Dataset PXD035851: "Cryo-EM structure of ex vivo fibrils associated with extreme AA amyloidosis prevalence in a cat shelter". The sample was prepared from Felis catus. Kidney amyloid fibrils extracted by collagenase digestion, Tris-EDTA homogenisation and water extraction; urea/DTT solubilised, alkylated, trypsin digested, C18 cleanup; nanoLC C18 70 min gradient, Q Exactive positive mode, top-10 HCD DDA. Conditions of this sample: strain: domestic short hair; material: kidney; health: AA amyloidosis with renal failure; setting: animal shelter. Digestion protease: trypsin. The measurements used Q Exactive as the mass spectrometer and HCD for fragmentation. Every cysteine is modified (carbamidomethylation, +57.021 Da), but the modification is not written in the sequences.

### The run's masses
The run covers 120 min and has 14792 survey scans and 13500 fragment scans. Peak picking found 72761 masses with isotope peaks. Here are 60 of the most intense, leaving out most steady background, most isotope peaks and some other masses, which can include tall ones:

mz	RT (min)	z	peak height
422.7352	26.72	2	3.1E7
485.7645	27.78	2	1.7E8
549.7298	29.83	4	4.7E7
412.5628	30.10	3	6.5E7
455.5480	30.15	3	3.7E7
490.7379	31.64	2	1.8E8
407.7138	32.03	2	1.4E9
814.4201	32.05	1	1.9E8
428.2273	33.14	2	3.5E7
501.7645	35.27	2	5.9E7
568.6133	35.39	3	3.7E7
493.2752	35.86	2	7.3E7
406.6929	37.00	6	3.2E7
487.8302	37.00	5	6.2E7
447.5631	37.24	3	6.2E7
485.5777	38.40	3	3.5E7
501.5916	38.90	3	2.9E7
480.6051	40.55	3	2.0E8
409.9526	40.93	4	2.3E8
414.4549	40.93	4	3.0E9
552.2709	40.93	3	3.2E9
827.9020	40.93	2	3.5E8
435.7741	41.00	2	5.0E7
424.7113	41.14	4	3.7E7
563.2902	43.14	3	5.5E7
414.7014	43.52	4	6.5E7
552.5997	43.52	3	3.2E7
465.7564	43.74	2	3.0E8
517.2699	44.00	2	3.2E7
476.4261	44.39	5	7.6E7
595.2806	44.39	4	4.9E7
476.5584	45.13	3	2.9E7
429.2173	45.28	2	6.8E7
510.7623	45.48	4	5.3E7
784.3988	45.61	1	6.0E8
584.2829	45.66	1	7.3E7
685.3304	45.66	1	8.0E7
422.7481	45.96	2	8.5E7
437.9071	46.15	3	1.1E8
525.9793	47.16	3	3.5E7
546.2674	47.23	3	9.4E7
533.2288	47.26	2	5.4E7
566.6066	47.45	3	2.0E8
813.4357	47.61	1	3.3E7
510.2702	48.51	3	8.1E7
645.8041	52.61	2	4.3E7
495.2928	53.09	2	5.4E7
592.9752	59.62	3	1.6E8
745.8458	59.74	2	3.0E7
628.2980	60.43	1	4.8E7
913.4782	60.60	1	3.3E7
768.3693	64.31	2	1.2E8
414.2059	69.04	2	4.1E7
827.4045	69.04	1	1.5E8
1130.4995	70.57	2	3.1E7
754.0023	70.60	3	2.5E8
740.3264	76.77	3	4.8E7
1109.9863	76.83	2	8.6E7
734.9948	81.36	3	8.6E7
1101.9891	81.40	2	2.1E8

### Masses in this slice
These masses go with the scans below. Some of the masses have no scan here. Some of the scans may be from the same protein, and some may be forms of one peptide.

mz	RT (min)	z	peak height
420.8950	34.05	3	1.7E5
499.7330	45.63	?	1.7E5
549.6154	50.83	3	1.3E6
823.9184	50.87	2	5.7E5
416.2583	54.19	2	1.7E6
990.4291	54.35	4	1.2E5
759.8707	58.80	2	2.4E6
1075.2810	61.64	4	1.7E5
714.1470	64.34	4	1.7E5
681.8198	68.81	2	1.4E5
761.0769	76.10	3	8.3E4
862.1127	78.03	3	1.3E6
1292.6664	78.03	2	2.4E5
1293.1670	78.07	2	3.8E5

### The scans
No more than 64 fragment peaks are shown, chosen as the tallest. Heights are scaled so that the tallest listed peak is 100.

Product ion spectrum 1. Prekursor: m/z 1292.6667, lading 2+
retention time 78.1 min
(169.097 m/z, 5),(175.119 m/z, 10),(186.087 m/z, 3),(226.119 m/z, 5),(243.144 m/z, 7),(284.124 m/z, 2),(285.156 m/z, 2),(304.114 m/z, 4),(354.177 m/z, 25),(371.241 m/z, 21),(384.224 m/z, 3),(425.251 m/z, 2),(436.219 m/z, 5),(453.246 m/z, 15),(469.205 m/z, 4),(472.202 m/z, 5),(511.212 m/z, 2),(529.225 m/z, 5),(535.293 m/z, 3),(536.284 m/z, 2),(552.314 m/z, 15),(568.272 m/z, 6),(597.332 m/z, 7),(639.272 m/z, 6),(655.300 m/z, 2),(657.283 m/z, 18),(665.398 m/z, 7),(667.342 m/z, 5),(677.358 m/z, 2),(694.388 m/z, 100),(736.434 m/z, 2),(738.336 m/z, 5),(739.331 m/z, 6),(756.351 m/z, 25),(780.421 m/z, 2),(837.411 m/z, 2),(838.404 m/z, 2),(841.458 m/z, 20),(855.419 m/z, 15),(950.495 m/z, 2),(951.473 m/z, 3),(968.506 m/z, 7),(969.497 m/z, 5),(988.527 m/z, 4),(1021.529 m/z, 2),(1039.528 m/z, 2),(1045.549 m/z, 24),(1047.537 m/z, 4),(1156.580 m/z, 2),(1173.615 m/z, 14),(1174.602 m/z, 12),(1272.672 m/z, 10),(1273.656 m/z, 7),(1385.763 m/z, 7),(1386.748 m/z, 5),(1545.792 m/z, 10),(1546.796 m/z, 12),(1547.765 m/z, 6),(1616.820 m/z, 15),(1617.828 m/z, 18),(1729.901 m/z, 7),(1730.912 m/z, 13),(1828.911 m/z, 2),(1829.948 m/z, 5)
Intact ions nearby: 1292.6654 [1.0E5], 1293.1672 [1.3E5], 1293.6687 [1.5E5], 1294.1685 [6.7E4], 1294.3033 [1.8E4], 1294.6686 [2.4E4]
Possible sequences: {"TSDPAGQVVIACLVQGFFPPEPVR": "99%"}
Protein: IgA constant region (A0A291NGS7)
Fragment annotation:
y6 694.388
int. PAGQ 354.177
b8 756.351
y9 1045.549
y3 371.241
y7 841.458
b7 657.283
y14 iso1 1617.828
b9 855.419
int. PAGQV 453.246
int. PAGQVV 552.314
y14 1616.820
y10 1173.615
y15 iso1 1730.912
y13 iso1 1546.796
y13 1545.792
y11 1272.672
y1 175.119
y12 1385.763
y15 1729.901
y5 597.332
b10 968.506
b8-NH3 739.331
b7-H2O 639.272
b8-H2O 738.336
int. PAG 226.119
b6 529.225
b5 472.202
int. PA 169.097
y8 988.527
b3 304.114
b10-NH3 951.473
int. GQ 186.087
int. GQVV 384.224
y10-NH3 1156.580
int. GQV 285.156
b9-H2O 837.411
b6-H2O 511.212
b10-H2O 950.495
int. DPA 284.124
b9-NH3 838.404
y6-NH3 677.358
b11 1039.528
b11-H2O 1021.529

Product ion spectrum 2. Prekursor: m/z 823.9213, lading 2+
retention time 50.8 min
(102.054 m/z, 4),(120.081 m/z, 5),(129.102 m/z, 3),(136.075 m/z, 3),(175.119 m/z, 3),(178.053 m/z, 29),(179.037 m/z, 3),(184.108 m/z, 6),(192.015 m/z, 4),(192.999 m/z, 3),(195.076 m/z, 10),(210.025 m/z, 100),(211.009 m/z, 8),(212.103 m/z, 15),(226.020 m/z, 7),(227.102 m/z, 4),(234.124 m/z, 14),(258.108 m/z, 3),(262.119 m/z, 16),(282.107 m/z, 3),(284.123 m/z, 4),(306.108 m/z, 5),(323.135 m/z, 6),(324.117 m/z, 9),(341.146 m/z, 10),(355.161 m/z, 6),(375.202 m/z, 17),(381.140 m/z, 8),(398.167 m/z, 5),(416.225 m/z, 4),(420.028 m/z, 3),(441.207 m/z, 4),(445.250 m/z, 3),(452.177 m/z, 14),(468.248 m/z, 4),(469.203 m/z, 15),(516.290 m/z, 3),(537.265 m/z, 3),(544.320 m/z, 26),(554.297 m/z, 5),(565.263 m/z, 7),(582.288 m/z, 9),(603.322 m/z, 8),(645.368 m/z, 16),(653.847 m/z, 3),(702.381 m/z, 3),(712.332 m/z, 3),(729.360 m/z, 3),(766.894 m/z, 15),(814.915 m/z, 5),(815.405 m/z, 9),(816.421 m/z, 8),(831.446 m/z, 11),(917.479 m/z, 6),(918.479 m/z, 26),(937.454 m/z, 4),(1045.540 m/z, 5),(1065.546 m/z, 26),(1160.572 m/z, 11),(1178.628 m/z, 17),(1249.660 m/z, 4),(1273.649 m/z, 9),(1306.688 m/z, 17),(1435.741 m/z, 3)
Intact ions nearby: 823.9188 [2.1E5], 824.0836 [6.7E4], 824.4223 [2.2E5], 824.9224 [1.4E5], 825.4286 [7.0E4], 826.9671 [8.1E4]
Possible sequences: {"NPEGALFSWTPSGRK": "99%"}
Protein: IgA constant region (A0A291NGS7)
Fragment annotation:
y8 918.479
y5 544.320
y9 1065.546
y12 1306.688
y10 1178.628
y6 645.368
b5 469.203
b2 212.103
y14²⁺ 766.894
b5-NH3 452.177
y7 831.446
b3 341.146
b2-NH3 195.076
b3-NH3 324.117
b6 582.288
prec-NH3²⁺ 815.405
b4-NH3 381.140
b6-NH3 565.263
b3-H2O 323.135
int. PEGA 355.161
a2 184.108
a6 554.297
imm. F 120.081
prec-H2O²⁺ 814.915
b4 398.167
imm. E 102.054
a5 441.207
y11 1249.660
int. PEG 284.123
int. PEGAL 468.248
int. PE 227.102
y7²⁺ 416.225
b7-NH3 712.332
b7 729.360
y13 1435.741
y12²⁺ 653.847
int. EGA 258.108
y1-H2O 129.102

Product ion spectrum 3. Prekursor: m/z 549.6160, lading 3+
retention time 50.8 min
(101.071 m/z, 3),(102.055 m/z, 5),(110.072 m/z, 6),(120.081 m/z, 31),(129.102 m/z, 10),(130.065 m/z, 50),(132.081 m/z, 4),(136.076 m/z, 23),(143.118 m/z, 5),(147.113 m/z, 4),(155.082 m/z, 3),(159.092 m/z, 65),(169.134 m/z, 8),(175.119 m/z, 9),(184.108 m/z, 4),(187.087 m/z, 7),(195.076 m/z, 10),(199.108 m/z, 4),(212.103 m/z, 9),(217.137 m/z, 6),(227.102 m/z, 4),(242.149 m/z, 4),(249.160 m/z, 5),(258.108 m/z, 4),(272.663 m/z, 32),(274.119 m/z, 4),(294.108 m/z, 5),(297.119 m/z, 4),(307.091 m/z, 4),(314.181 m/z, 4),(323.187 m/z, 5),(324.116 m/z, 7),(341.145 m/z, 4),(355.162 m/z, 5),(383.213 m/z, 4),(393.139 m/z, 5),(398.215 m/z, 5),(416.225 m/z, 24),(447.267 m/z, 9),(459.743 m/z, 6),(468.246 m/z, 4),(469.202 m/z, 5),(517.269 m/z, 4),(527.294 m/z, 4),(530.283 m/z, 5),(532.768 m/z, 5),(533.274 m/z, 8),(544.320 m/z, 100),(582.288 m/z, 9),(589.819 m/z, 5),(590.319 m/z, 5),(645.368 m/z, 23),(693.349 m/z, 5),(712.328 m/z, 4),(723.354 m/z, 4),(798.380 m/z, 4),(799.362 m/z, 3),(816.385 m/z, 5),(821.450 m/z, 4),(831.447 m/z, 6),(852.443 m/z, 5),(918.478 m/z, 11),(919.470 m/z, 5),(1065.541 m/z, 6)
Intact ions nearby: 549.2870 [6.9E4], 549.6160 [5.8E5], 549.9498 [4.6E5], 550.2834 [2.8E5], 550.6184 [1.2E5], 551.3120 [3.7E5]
Same neutral mass as scan 2, in a different charge state and at about the same time. Recurring here: scan 2's b5, b6, y5, y6, y7, y7²⁺, y8 and y9.
Possible sequences: {"NPEGALFSWTPSGRK": "99%"}
Protein: IgA constant region (A0A291NGS7)
Fragment annotation:
y5 544.320
imm. W 159.092
y5²⁺ 272.663
imm. F 120.081
y7²⁺ 416.225
y6 645.368
y8 918.478
b2-NH3 195.076
y1-H2O 129.102
y4 447.267
b2 212.103
b6 582.288
y9²⁺ 533.274
b3-NH3 324.116
y7 831.447
y8²⁺ 459.743
y9 1065.541
imm. E 102.055
y6²⁺ 323.187
b8 816.385
y10²⁺ iso1 590.319
b5 469.202
y10²⁺ 589.819
int. PEGA 355.162
int. PSGR 398.215
int. TP 199.108
int. GAL 242.149
a2 184.108
b8-H2O 798.380
b3 341.145
int. SW 274.119
b7-NH3 712.328
y1 147.113
int. PE 227.102
int. PEGAL 468.246
y5-NH3 527.294
y6-H2O²⁺ 314.181
int. EGA 258.108
b8-NH3 799.362

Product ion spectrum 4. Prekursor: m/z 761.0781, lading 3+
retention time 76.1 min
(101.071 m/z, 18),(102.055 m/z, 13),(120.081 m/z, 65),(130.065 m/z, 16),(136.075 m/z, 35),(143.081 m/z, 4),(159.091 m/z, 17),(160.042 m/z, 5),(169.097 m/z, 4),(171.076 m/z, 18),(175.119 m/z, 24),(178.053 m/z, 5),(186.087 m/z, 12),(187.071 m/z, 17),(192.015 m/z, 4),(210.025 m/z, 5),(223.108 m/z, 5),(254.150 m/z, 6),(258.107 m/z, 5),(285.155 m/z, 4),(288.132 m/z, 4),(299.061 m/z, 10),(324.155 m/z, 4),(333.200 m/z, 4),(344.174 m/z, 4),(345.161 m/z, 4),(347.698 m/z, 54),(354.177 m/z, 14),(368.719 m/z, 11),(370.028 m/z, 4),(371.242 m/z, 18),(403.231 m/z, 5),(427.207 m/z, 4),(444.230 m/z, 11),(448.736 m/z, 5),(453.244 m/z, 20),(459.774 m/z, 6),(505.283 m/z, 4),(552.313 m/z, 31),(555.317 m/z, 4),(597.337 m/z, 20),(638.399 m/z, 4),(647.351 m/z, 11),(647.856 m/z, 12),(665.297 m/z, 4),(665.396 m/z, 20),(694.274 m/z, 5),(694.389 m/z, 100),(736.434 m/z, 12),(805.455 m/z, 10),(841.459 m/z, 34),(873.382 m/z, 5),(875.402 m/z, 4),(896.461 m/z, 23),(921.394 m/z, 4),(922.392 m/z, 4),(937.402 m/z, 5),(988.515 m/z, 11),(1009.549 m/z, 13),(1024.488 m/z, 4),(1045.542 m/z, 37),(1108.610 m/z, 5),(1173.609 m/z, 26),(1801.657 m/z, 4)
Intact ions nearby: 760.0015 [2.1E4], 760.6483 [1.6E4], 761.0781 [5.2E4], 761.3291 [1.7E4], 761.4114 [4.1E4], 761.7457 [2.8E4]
Relative to scan 1, the neutral mass is about 303.11 Da lighter. The peaks in common include scan 1's y1, y3, y5, y6, y7, y8, y9 and y10. Moved by the same mass: scan 1's b5 to 169.097 (b2 here), b7 to 354.177 (b4 here), b8 to 453.244 (b5 here), b9 to 552.313 (b6 here), b10 to 665.396 (b7 here).
Possible sequences: {"PAGQVVIACLVQGFFPPEPVR": "99%"}
Protein: IgA constant region (A0A291NGS7)
Fragment annotation:
y6 694.389
imm. F 120.081
y6²⁺ 347.698
y9 1045.542
y7 841.459
b6 552.313
y10 1173.609
y1 175.119
b9 896.461
y5 597.337
b7 665.396
b5 453.244
imm. Q 101.071
y3 371.242
b4 354.177
imm. E 102.055
b10 1009.549
b8 736.434
int. GQ 186.087
y8 988.515
int. VIAC 444.230
b11 1108.610
int. PPE 324.155
b2 169.097
int. GQV 285.155
int. IAC 345.161

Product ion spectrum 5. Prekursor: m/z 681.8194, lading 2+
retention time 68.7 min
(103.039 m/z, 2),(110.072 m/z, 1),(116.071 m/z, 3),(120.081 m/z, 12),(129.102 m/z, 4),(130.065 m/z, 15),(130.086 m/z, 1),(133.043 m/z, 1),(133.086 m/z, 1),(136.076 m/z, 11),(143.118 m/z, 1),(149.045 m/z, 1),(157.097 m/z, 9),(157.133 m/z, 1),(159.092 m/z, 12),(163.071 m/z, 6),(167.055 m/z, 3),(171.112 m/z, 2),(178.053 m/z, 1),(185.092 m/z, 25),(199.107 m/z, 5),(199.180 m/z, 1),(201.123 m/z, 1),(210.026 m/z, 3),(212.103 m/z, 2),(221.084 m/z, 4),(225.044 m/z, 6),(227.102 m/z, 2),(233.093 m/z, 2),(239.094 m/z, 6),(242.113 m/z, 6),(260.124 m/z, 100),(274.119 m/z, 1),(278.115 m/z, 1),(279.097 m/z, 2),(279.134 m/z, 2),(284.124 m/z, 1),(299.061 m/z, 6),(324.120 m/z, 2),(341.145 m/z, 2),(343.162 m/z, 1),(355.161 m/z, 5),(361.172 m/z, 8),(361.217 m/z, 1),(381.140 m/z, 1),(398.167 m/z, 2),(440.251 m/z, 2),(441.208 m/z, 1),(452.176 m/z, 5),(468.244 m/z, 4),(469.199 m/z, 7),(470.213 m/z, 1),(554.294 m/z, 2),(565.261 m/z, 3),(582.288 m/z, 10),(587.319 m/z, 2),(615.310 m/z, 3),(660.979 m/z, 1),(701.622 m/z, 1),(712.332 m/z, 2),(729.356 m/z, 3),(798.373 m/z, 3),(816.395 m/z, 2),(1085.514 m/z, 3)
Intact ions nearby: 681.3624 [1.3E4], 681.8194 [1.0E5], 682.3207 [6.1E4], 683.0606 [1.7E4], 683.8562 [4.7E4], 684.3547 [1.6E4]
Relative to scan 3, the neutral mass is about 284.20 Da lighter. Recurring here: scan 3's b2, b3, b5, b6 and b8. Shifted by that mass: scan 3's y5 to 260.124 (y3 here), y6 to 361.172 (y4 here).
Possible sequences: {"NPEGALFSWTPSG": "99%"}
Protein: IgA constant region (A0A291NGS7)
Fragment annotation:
y3 260.124
int. PS 185.092
imm. F 120.081
imm. W 159.092
b6 582.288
int. PS-CO 157.097
y4 361.172
b5 469.199
y2 163.071
y3-H2O 242.113
int. PEGA 355.161
b5-NH3 452.176
int. TP 199.107
int. PEGAL 468.244
int. PEGALF 615.310
b8-H2O 798.373
b7 729.356
b10-H2O 1085.514
b6-NH3 565.261
int. TP-CO 171.112
b4 398.167
b3 341.145
a6 554.294
b3-NH3 324.120
b7-NH3 712.332
b8 816.395
int. PE 227.102
b2 212.103
a5 441.208
y4-H2O 343.162
b4-NH3 381.140
int. SW 274.119
int. PEG 284.124

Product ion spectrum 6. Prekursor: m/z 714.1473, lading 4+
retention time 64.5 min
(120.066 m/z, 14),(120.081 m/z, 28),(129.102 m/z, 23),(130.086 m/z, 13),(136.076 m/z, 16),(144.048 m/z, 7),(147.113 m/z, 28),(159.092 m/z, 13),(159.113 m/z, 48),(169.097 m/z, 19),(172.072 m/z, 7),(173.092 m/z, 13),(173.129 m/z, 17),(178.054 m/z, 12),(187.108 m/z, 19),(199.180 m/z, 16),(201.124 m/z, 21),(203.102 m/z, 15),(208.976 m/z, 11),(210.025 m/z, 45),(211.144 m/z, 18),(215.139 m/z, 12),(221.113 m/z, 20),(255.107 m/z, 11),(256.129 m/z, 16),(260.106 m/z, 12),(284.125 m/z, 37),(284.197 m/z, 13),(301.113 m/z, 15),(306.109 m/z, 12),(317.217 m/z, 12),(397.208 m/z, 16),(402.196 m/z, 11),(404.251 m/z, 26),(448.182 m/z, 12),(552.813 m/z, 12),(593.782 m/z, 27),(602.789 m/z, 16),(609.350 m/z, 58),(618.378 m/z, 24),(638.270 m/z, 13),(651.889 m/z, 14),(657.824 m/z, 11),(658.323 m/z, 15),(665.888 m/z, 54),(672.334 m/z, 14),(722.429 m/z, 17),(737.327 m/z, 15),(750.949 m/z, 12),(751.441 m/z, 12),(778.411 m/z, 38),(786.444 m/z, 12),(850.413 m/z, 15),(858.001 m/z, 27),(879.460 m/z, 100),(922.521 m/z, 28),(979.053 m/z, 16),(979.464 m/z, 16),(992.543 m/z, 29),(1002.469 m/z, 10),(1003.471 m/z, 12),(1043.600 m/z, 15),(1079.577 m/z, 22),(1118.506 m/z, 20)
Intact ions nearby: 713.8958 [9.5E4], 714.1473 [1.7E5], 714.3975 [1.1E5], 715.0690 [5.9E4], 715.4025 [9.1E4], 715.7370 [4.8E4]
Possible sequences: {"LSLHKPALEDLLLGSNASITCTLSGLK selected as M+2": "98%"}
Protein: IgA constant region (A0A291NGS7)
Fragment annotation:
y8 879.460
b11²⁺ 609.350
b12²⁺ 665.888
y3²⁺ 159.113
y7 778.411
y9 992.543
y1 147.113
y4 404.251
y6 618.378
y1-H2O 129.102
y10 1079.577
b2 201.124
int. PA 169.097
a2 173.129
b13²⁺ 722.429
int. LLG 284.197
y1-NH3 130.086
b10²⁺ 552.813
b14²⁺ 750.949
y3 317.217
int. IT 215.139

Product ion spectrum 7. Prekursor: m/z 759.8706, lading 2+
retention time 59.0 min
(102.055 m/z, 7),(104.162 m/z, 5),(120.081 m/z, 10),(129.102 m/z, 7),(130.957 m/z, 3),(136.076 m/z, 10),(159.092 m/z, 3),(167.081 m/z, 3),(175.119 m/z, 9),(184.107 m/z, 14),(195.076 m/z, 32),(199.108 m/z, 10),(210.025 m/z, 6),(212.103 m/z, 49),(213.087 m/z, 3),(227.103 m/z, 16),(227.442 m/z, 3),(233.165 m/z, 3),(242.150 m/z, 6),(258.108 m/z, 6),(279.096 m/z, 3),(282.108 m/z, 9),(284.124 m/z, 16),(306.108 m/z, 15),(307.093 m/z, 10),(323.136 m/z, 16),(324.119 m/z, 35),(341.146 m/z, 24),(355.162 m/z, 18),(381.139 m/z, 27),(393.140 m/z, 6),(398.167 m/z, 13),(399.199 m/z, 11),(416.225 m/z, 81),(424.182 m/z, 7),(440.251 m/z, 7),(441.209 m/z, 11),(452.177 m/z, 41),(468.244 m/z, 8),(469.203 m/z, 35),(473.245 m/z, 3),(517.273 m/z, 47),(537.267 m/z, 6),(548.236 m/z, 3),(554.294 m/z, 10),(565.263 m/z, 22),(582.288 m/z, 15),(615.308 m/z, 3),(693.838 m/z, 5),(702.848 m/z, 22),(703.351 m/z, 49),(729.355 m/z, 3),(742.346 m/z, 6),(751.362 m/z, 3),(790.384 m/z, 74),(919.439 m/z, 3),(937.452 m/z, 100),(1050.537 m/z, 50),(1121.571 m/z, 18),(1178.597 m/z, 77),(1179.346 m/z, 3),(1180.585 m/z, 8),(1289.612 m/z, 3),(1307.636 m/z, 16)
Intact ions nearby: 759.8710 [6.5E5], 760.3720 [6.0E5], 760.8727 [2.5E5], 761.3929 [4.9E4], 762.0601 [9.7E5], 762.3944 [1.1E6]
Compared with scan 3, this peptide measures about 128.10 Da lighter. The peaks in common include that scan's b2, b3, b5 and b6. Moved by the same mass: that scan's y5 to 416.225 (y4 here), y6 to 517.273 (y5 here), y7 to 703.351 (y6 here), y8 to 790.384 (y7 here), y9 to 937.452 (y8 here).
Possible sequences: {"NPEGALFSWTPSGR": "99%"}
Protein: IgA constant region (A0A291NGS7)
Fragment annotation:
y8 937.452
y4 416.225
y11 1178.597
y7 790.384
y9 1050.537
b2 212.103
y6 703.351
y5 517.273
b5-NH3 452.177
b3-NH3 324.119
b5 469.203
b2-NH3 195.076
b4-NH3 381.139
b3 341.146
y13²⁺ 702.848
b6-NH3 565.263
y10 1121.571
int. PEGA 355.162
b3-H2O 323.136
int. PEG 284.124
y12 1307.636
int. PE 227.103
b6 582.288
a2 184.107
b4 398.167
a5 441.209
y4-NH3 399.199
int. TP 199.108
imm. F 120.081
a6 554.294
y1 175.119
int. PEGAL 468.244
imm. E 102.055
int. GAL 242.150
int. EGA 258.108
y13-H2O²⁺ 693.838
prec-NH3²⁺ 751.362
imm. W 159.092
y8-H2O 919.439
b7 729.355

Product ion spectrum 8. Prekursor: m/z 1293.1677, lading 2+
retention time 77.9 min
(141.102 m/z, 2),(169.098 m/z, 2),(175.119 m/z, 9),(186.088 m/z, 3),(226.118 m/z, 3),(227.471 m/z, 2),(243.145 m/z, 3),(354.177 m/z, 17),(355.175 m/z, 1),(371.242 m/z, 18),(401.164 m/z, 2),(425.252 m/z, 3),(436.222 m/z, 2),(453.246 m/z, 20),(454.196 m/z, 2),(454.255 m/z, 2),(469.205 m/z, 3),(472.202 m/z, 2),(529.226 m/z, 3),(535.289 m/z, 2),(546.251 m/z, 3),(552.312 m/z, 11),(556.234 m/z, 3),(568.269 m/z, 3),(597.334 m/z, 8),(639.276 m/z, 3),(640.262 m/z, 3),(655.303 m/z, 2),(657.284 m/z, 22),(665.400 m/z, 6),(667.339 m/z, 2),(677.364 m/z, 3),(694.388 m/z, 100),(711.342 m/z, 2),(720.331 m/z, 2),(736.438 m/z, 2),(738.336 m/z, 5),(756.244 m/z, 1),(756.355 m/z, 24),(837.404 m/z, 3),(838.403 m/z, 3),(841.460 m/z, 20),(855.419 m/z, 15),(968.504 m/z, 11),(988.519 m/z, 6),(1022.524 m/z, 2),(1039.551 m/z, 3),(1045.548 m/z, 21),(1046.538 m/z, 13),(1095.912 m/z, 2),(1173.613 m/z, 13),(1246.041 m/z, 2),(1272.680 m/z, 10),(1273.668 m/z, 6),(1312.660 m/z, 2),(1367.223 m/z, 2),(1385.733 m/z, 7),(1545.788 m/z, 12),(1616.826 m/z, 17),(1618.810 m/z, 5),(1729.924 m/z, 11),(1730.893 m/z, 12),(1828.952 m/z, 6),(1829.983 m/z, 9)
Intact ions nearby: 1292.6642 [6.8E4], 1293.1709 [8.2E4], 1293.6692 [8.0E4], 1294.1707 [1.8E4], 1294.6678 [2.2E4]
Possible sequences: {"TSDPAGQVVIACLVQGFFPPEPVR selected as M+1": "99%"}
Protein: IgA constant region (A0A291NGS7)
Fragment annotation:
y6 694.388
b8 756.355
b7 657.284
y9 1045.548
int. PAGQV 453.246
y7 841.460
y3 371.242
int. PAGQ 354.177
y14 1616.826
b9 855.419
y10 1173.613
y13 1545.788
int. PAGQVV 552.312
b10 968.504
y15 1729.924
y11 1272.680
y1 175.119
y5 597.334
y12 1385.733
y16 1828.952
y8 988.519
b8-H2O 738.336
int. PAG 226.118
b9-NH3 838.403
b7-H2O 639.276
b7-NH3 640.262
int. GQ 186.088
b9-H2O 837.404
y6-NH3 677.364
b11 1039.551
b6 529.226
int. PA 169.098
b5 472.202
b11-NH3 1022.524
b13 1312.660
b5-H2O 454.196
int. PA-CO 141.102
b4 401.164

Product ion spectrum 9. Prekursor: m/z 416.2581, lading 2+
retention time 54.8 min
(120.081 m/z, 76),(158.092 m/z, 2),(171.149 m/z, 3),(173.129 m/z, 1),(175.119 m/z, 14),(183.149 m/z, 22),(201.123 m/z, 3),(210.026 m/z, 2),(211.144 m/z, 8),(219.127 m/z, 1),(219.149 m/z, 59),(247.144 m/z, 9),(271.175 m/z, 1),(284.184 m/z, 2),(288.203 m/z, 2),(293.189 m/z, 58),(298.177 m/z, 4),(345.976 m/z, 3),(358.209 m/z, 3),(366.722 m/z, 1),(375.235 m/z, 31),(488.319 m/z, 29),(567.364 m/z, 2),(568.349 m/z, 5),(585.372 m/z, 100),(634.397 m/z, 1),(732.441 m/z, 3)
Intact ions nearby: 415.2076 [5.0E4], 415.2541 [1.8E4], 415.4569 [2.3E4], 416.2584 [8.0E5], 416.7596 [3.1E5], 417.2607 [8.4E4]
Possible sequences: {"VFPLSLR": "99%"}
Protein: IgA constant region (A0A291NGS7)
Fragment annotation:
y5 585.372
imm. F 120.081
a2 219.149
y5²⁺ 293.189
y3 375.235
y4 488.319
int. PL-CO 183.149
y1 175.119
b2 247.144
int. PL 211.144
y5-NH3 568.349
int. PLS 298.177
y3-NH3 358.209
y6 732.441
int. LS 201.123
y5-H2O 567.364
y5-H2O²⁺ 284.184
y2 288.203
y1-NH3 158.092
y6²⁺ 366.722
int. LS-CO 173.129
y2-NH3 271.175

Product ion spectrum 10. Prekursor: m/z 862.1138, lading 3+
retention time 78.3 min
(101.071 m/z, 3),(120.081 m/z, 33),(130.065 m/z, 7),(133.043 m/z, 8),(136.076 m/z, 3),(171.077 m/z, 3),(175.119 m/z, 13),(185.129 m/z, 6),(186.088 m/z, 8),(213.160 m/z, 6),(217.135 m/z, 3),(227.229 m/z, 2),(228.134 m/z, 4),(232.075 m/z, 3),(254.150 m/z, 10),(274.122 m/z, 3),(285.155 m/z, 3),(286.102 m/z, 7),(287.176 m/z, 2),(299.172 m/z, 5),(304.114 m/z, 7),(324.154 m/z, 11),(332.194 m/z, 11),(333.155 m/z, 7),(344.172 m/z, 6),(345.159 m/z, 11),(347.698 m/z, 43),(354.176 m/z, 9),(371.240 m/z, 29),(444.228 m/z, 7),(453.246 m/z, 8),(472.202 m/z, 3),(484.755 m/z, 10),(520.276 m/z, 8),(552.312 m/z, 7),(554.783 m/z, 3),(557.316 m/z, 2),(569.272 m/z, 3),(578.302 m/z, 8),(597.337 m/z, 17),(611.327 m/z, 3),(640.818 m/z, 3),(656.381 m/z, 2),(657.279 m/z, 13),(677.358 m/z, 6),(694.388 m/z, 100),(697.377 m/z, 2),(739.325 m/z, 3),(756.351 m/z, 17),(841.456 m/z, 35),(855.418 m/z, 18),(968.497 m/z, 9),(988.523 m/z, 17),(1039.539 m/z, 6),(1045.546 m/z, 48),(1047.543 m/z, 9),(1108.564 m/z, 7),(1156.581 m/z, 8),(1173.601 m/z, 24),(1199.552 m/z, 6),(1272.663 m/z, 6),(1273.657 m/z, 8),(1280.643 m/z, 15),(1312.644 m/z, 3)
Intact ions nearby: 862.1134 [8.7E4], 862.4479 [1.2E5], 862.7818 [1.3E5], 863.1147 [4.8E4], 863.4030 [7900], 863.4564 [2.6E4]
The same neutral mass as scan 1, in a different charge state and at about the same time. The peaks in common include that scan's y3, y5, y6, y7, y8, y9, y10 and y11.
Possible sequences: {"TSDPAGQVVIACLVQGFFPPEPVR": "99%"}
Protein: IgA constant region (A0A291NGS7)
Fragment annotation:
y6 694.388
y9 1045.546
y6²⁺ 347.698
y7 841.456
imm. F 120.081
y3 371.240
y10 1173.601
b9 855.418
y5 597.337
y8 988.523
b8 756.351
y1 175.119
b7 657.279
int. PPE 324.154
int. IAC 345.159
b10 968.497
int. PAGQ 354.176
int. PPEPV 520.276
imm. C(cam) 133.043
int. PAGQV 453.246
y10-NH3 1156.581
int. GQ 186.088
y10-H2O²⁺ 578.302
y11 iso1 1273.657
b3 304.114
int. PAGQVV 552.312
b3-H2O 286.102
int. VIAC 444.228
int. QGF 333.155
int. IA 185.129
y6-NH3 677.358
b11 1039.539
y11 1272.663
int. VI 213.160
y5²⁺ 299.172
int. QV 228.134
int. CL 274.122
b8-NH3 739.325
int. AC 232.075
int. GQV 285.155
b5 472.202
imm. Q 101.071
b2-H2O 171.077
b13 1312.644

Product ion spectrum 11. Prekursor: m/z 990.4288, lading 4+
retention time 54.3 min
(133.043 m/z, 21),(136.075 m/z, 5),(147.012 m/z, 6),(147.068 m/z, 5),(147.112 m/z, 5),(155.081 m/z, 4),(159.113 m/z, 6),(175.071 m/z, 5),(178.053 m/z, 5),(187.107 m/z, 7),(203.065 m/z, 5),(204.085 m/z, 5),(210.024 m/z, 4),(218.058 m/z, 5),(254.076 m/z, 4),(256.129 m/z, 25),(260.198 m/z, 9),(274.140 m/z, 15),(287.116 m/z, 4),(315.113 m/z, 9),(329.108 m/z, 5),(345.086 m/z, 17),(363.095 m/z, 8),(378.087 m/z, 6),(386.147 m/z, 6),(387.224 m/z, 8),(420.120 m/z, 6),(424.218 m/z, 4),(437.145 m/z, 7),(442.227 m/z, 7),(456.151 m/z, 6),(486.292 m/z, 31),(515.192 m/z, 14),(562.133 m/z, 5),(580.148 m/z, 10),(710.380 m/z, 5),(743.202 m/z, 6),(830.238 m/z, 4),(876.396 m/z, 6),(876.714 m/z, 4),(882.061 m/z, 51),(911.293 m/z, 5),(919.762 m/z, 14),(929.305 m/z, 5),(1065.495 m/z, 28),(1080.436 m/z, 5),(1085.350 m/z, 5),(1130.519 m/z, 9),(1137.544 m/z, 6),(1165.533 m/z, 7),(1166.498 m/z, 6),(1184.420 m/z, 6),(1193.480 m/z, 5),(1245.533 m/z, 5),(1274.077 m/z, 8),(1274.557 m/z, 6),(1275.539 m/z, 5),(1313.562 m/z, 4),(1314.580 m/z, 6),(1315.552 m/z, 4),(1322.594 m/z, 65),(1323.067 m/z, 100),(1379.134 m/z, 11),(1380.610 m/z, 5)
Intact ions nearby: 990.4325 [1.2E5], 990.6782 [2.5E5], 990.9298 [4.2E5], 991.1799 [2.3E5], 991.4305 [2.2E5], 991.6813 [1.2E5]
Possible sequences: {"DSCGCYSVSSVLPGCAEPWNRGENFSCTASHPELK": "99%"}
Protein: IgA constant region (A0A291NGS7)
Fragment annotation:
y23²⁺ 1322.594
y23³⁺ 882.061
y4 486.292
y18²⁺ 1065.495
int. SVS-H2O 256.129
imm. C(cam) 133.043
b3-H2O 345.086
int. SVS 274.140
int. PGCAE 515.192
y24³⁺ 919.762
y24²⁺ 1379.134
b5 580.148
y2 260.198
int. PGC 315.113
y22²⁺ 1274.077
b3 363.095
int. SSVL 387.224
int. SV 187.107
y20²⁺ 1165.533
int. SV-CO 159.113
b4 420.120
b6 743.202
int. CGC 378.087
int. PGCA 386.147
b11-H2O 1184.420
y1 147.112
a2 175.071
y21²⁺ 1245.533
b8-H2O 911.293
b2 203.065
y6 710.380
b5-H2O 562.133
b10-H2O 1085.350
imm. Y 136.075
b8 929.305
int. CG 218.058
b12 1315.552
b7 830.238
int. PG 155.081
y23-H2O²⁺ 1313.562

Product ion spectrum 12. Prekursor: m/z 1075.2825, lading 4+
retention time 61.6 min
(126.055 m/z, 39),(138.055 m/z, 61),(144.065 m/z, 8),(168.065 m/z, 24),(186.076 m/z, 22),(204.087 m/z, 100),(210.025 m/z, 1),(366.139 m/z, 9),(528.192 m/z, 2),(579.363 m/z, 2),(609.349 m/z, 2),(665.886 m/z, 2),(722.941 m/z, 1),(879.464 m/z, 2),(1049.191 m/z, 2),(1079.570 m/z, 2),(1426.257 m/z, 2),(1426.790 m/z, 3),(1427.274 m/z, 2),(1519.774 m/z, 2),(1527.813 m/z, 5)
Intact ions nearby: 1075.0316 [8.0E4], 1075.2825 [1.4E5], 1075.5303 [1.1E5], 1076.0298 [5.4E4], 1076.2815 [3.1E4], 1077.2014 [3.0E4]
Possible sequences: unassigned

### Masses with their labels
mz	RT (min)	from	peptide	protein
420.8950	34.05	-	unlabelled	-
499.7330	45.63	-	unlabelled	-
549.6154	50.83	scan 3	NPEGALFSWTPSGRK	IgA constant region (A0A291NGS7)
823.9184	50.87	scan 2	NPEGALFSWTPSGRK	IgA constant region (A0A291NGS7)
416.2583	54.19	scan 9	VFPLSLR	IgA constant region (A0A291NGS7)
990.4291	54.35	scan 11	DSCGCYSVSSVLPGCAEPWNRGENFSCTASHPELK	IgA constant region (A0A291NGS7)
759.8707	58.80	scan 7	NPEGALFSWTPSGR	IgA constant region (A0A291NGS7)
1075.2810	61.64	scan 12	unlabelled	-
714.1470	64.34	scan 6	LSLHKPALEDLLLGSNASITCTLSGLK selected as M+2	IgA constant region (A0A291NGS7)
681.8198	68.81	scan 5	NPEGALFSWTPSG	IgA constant region (A0A291NGS7)
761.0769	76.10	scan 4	PAGQVVIACLVQGFFPPEPVR	IgA constant region (A0A291NGS7)
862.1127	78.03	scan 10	TSDPAGQVVIACLVQGFFPPEPVR	IgA constant region (A0A291NGS7)
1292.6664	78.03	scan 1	TSDPAGQVVIACLVQGFFPPEPVR	IgA constant region (A0A291NGS7)
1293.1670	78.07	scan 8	TSDPAGQVVIACLVQGFFPPEPVR selected as M+1	IgA constant region (A0A291NGS7)

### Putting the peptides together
- Scans 1, 2, 3, 4, 5, 6, 7, 8, 9, 10 and 11: 8 peptides of IgA constant region (A0A291NGS7). These scans cover residues 47-77, 156-197 and 207-241 of its 383 residues.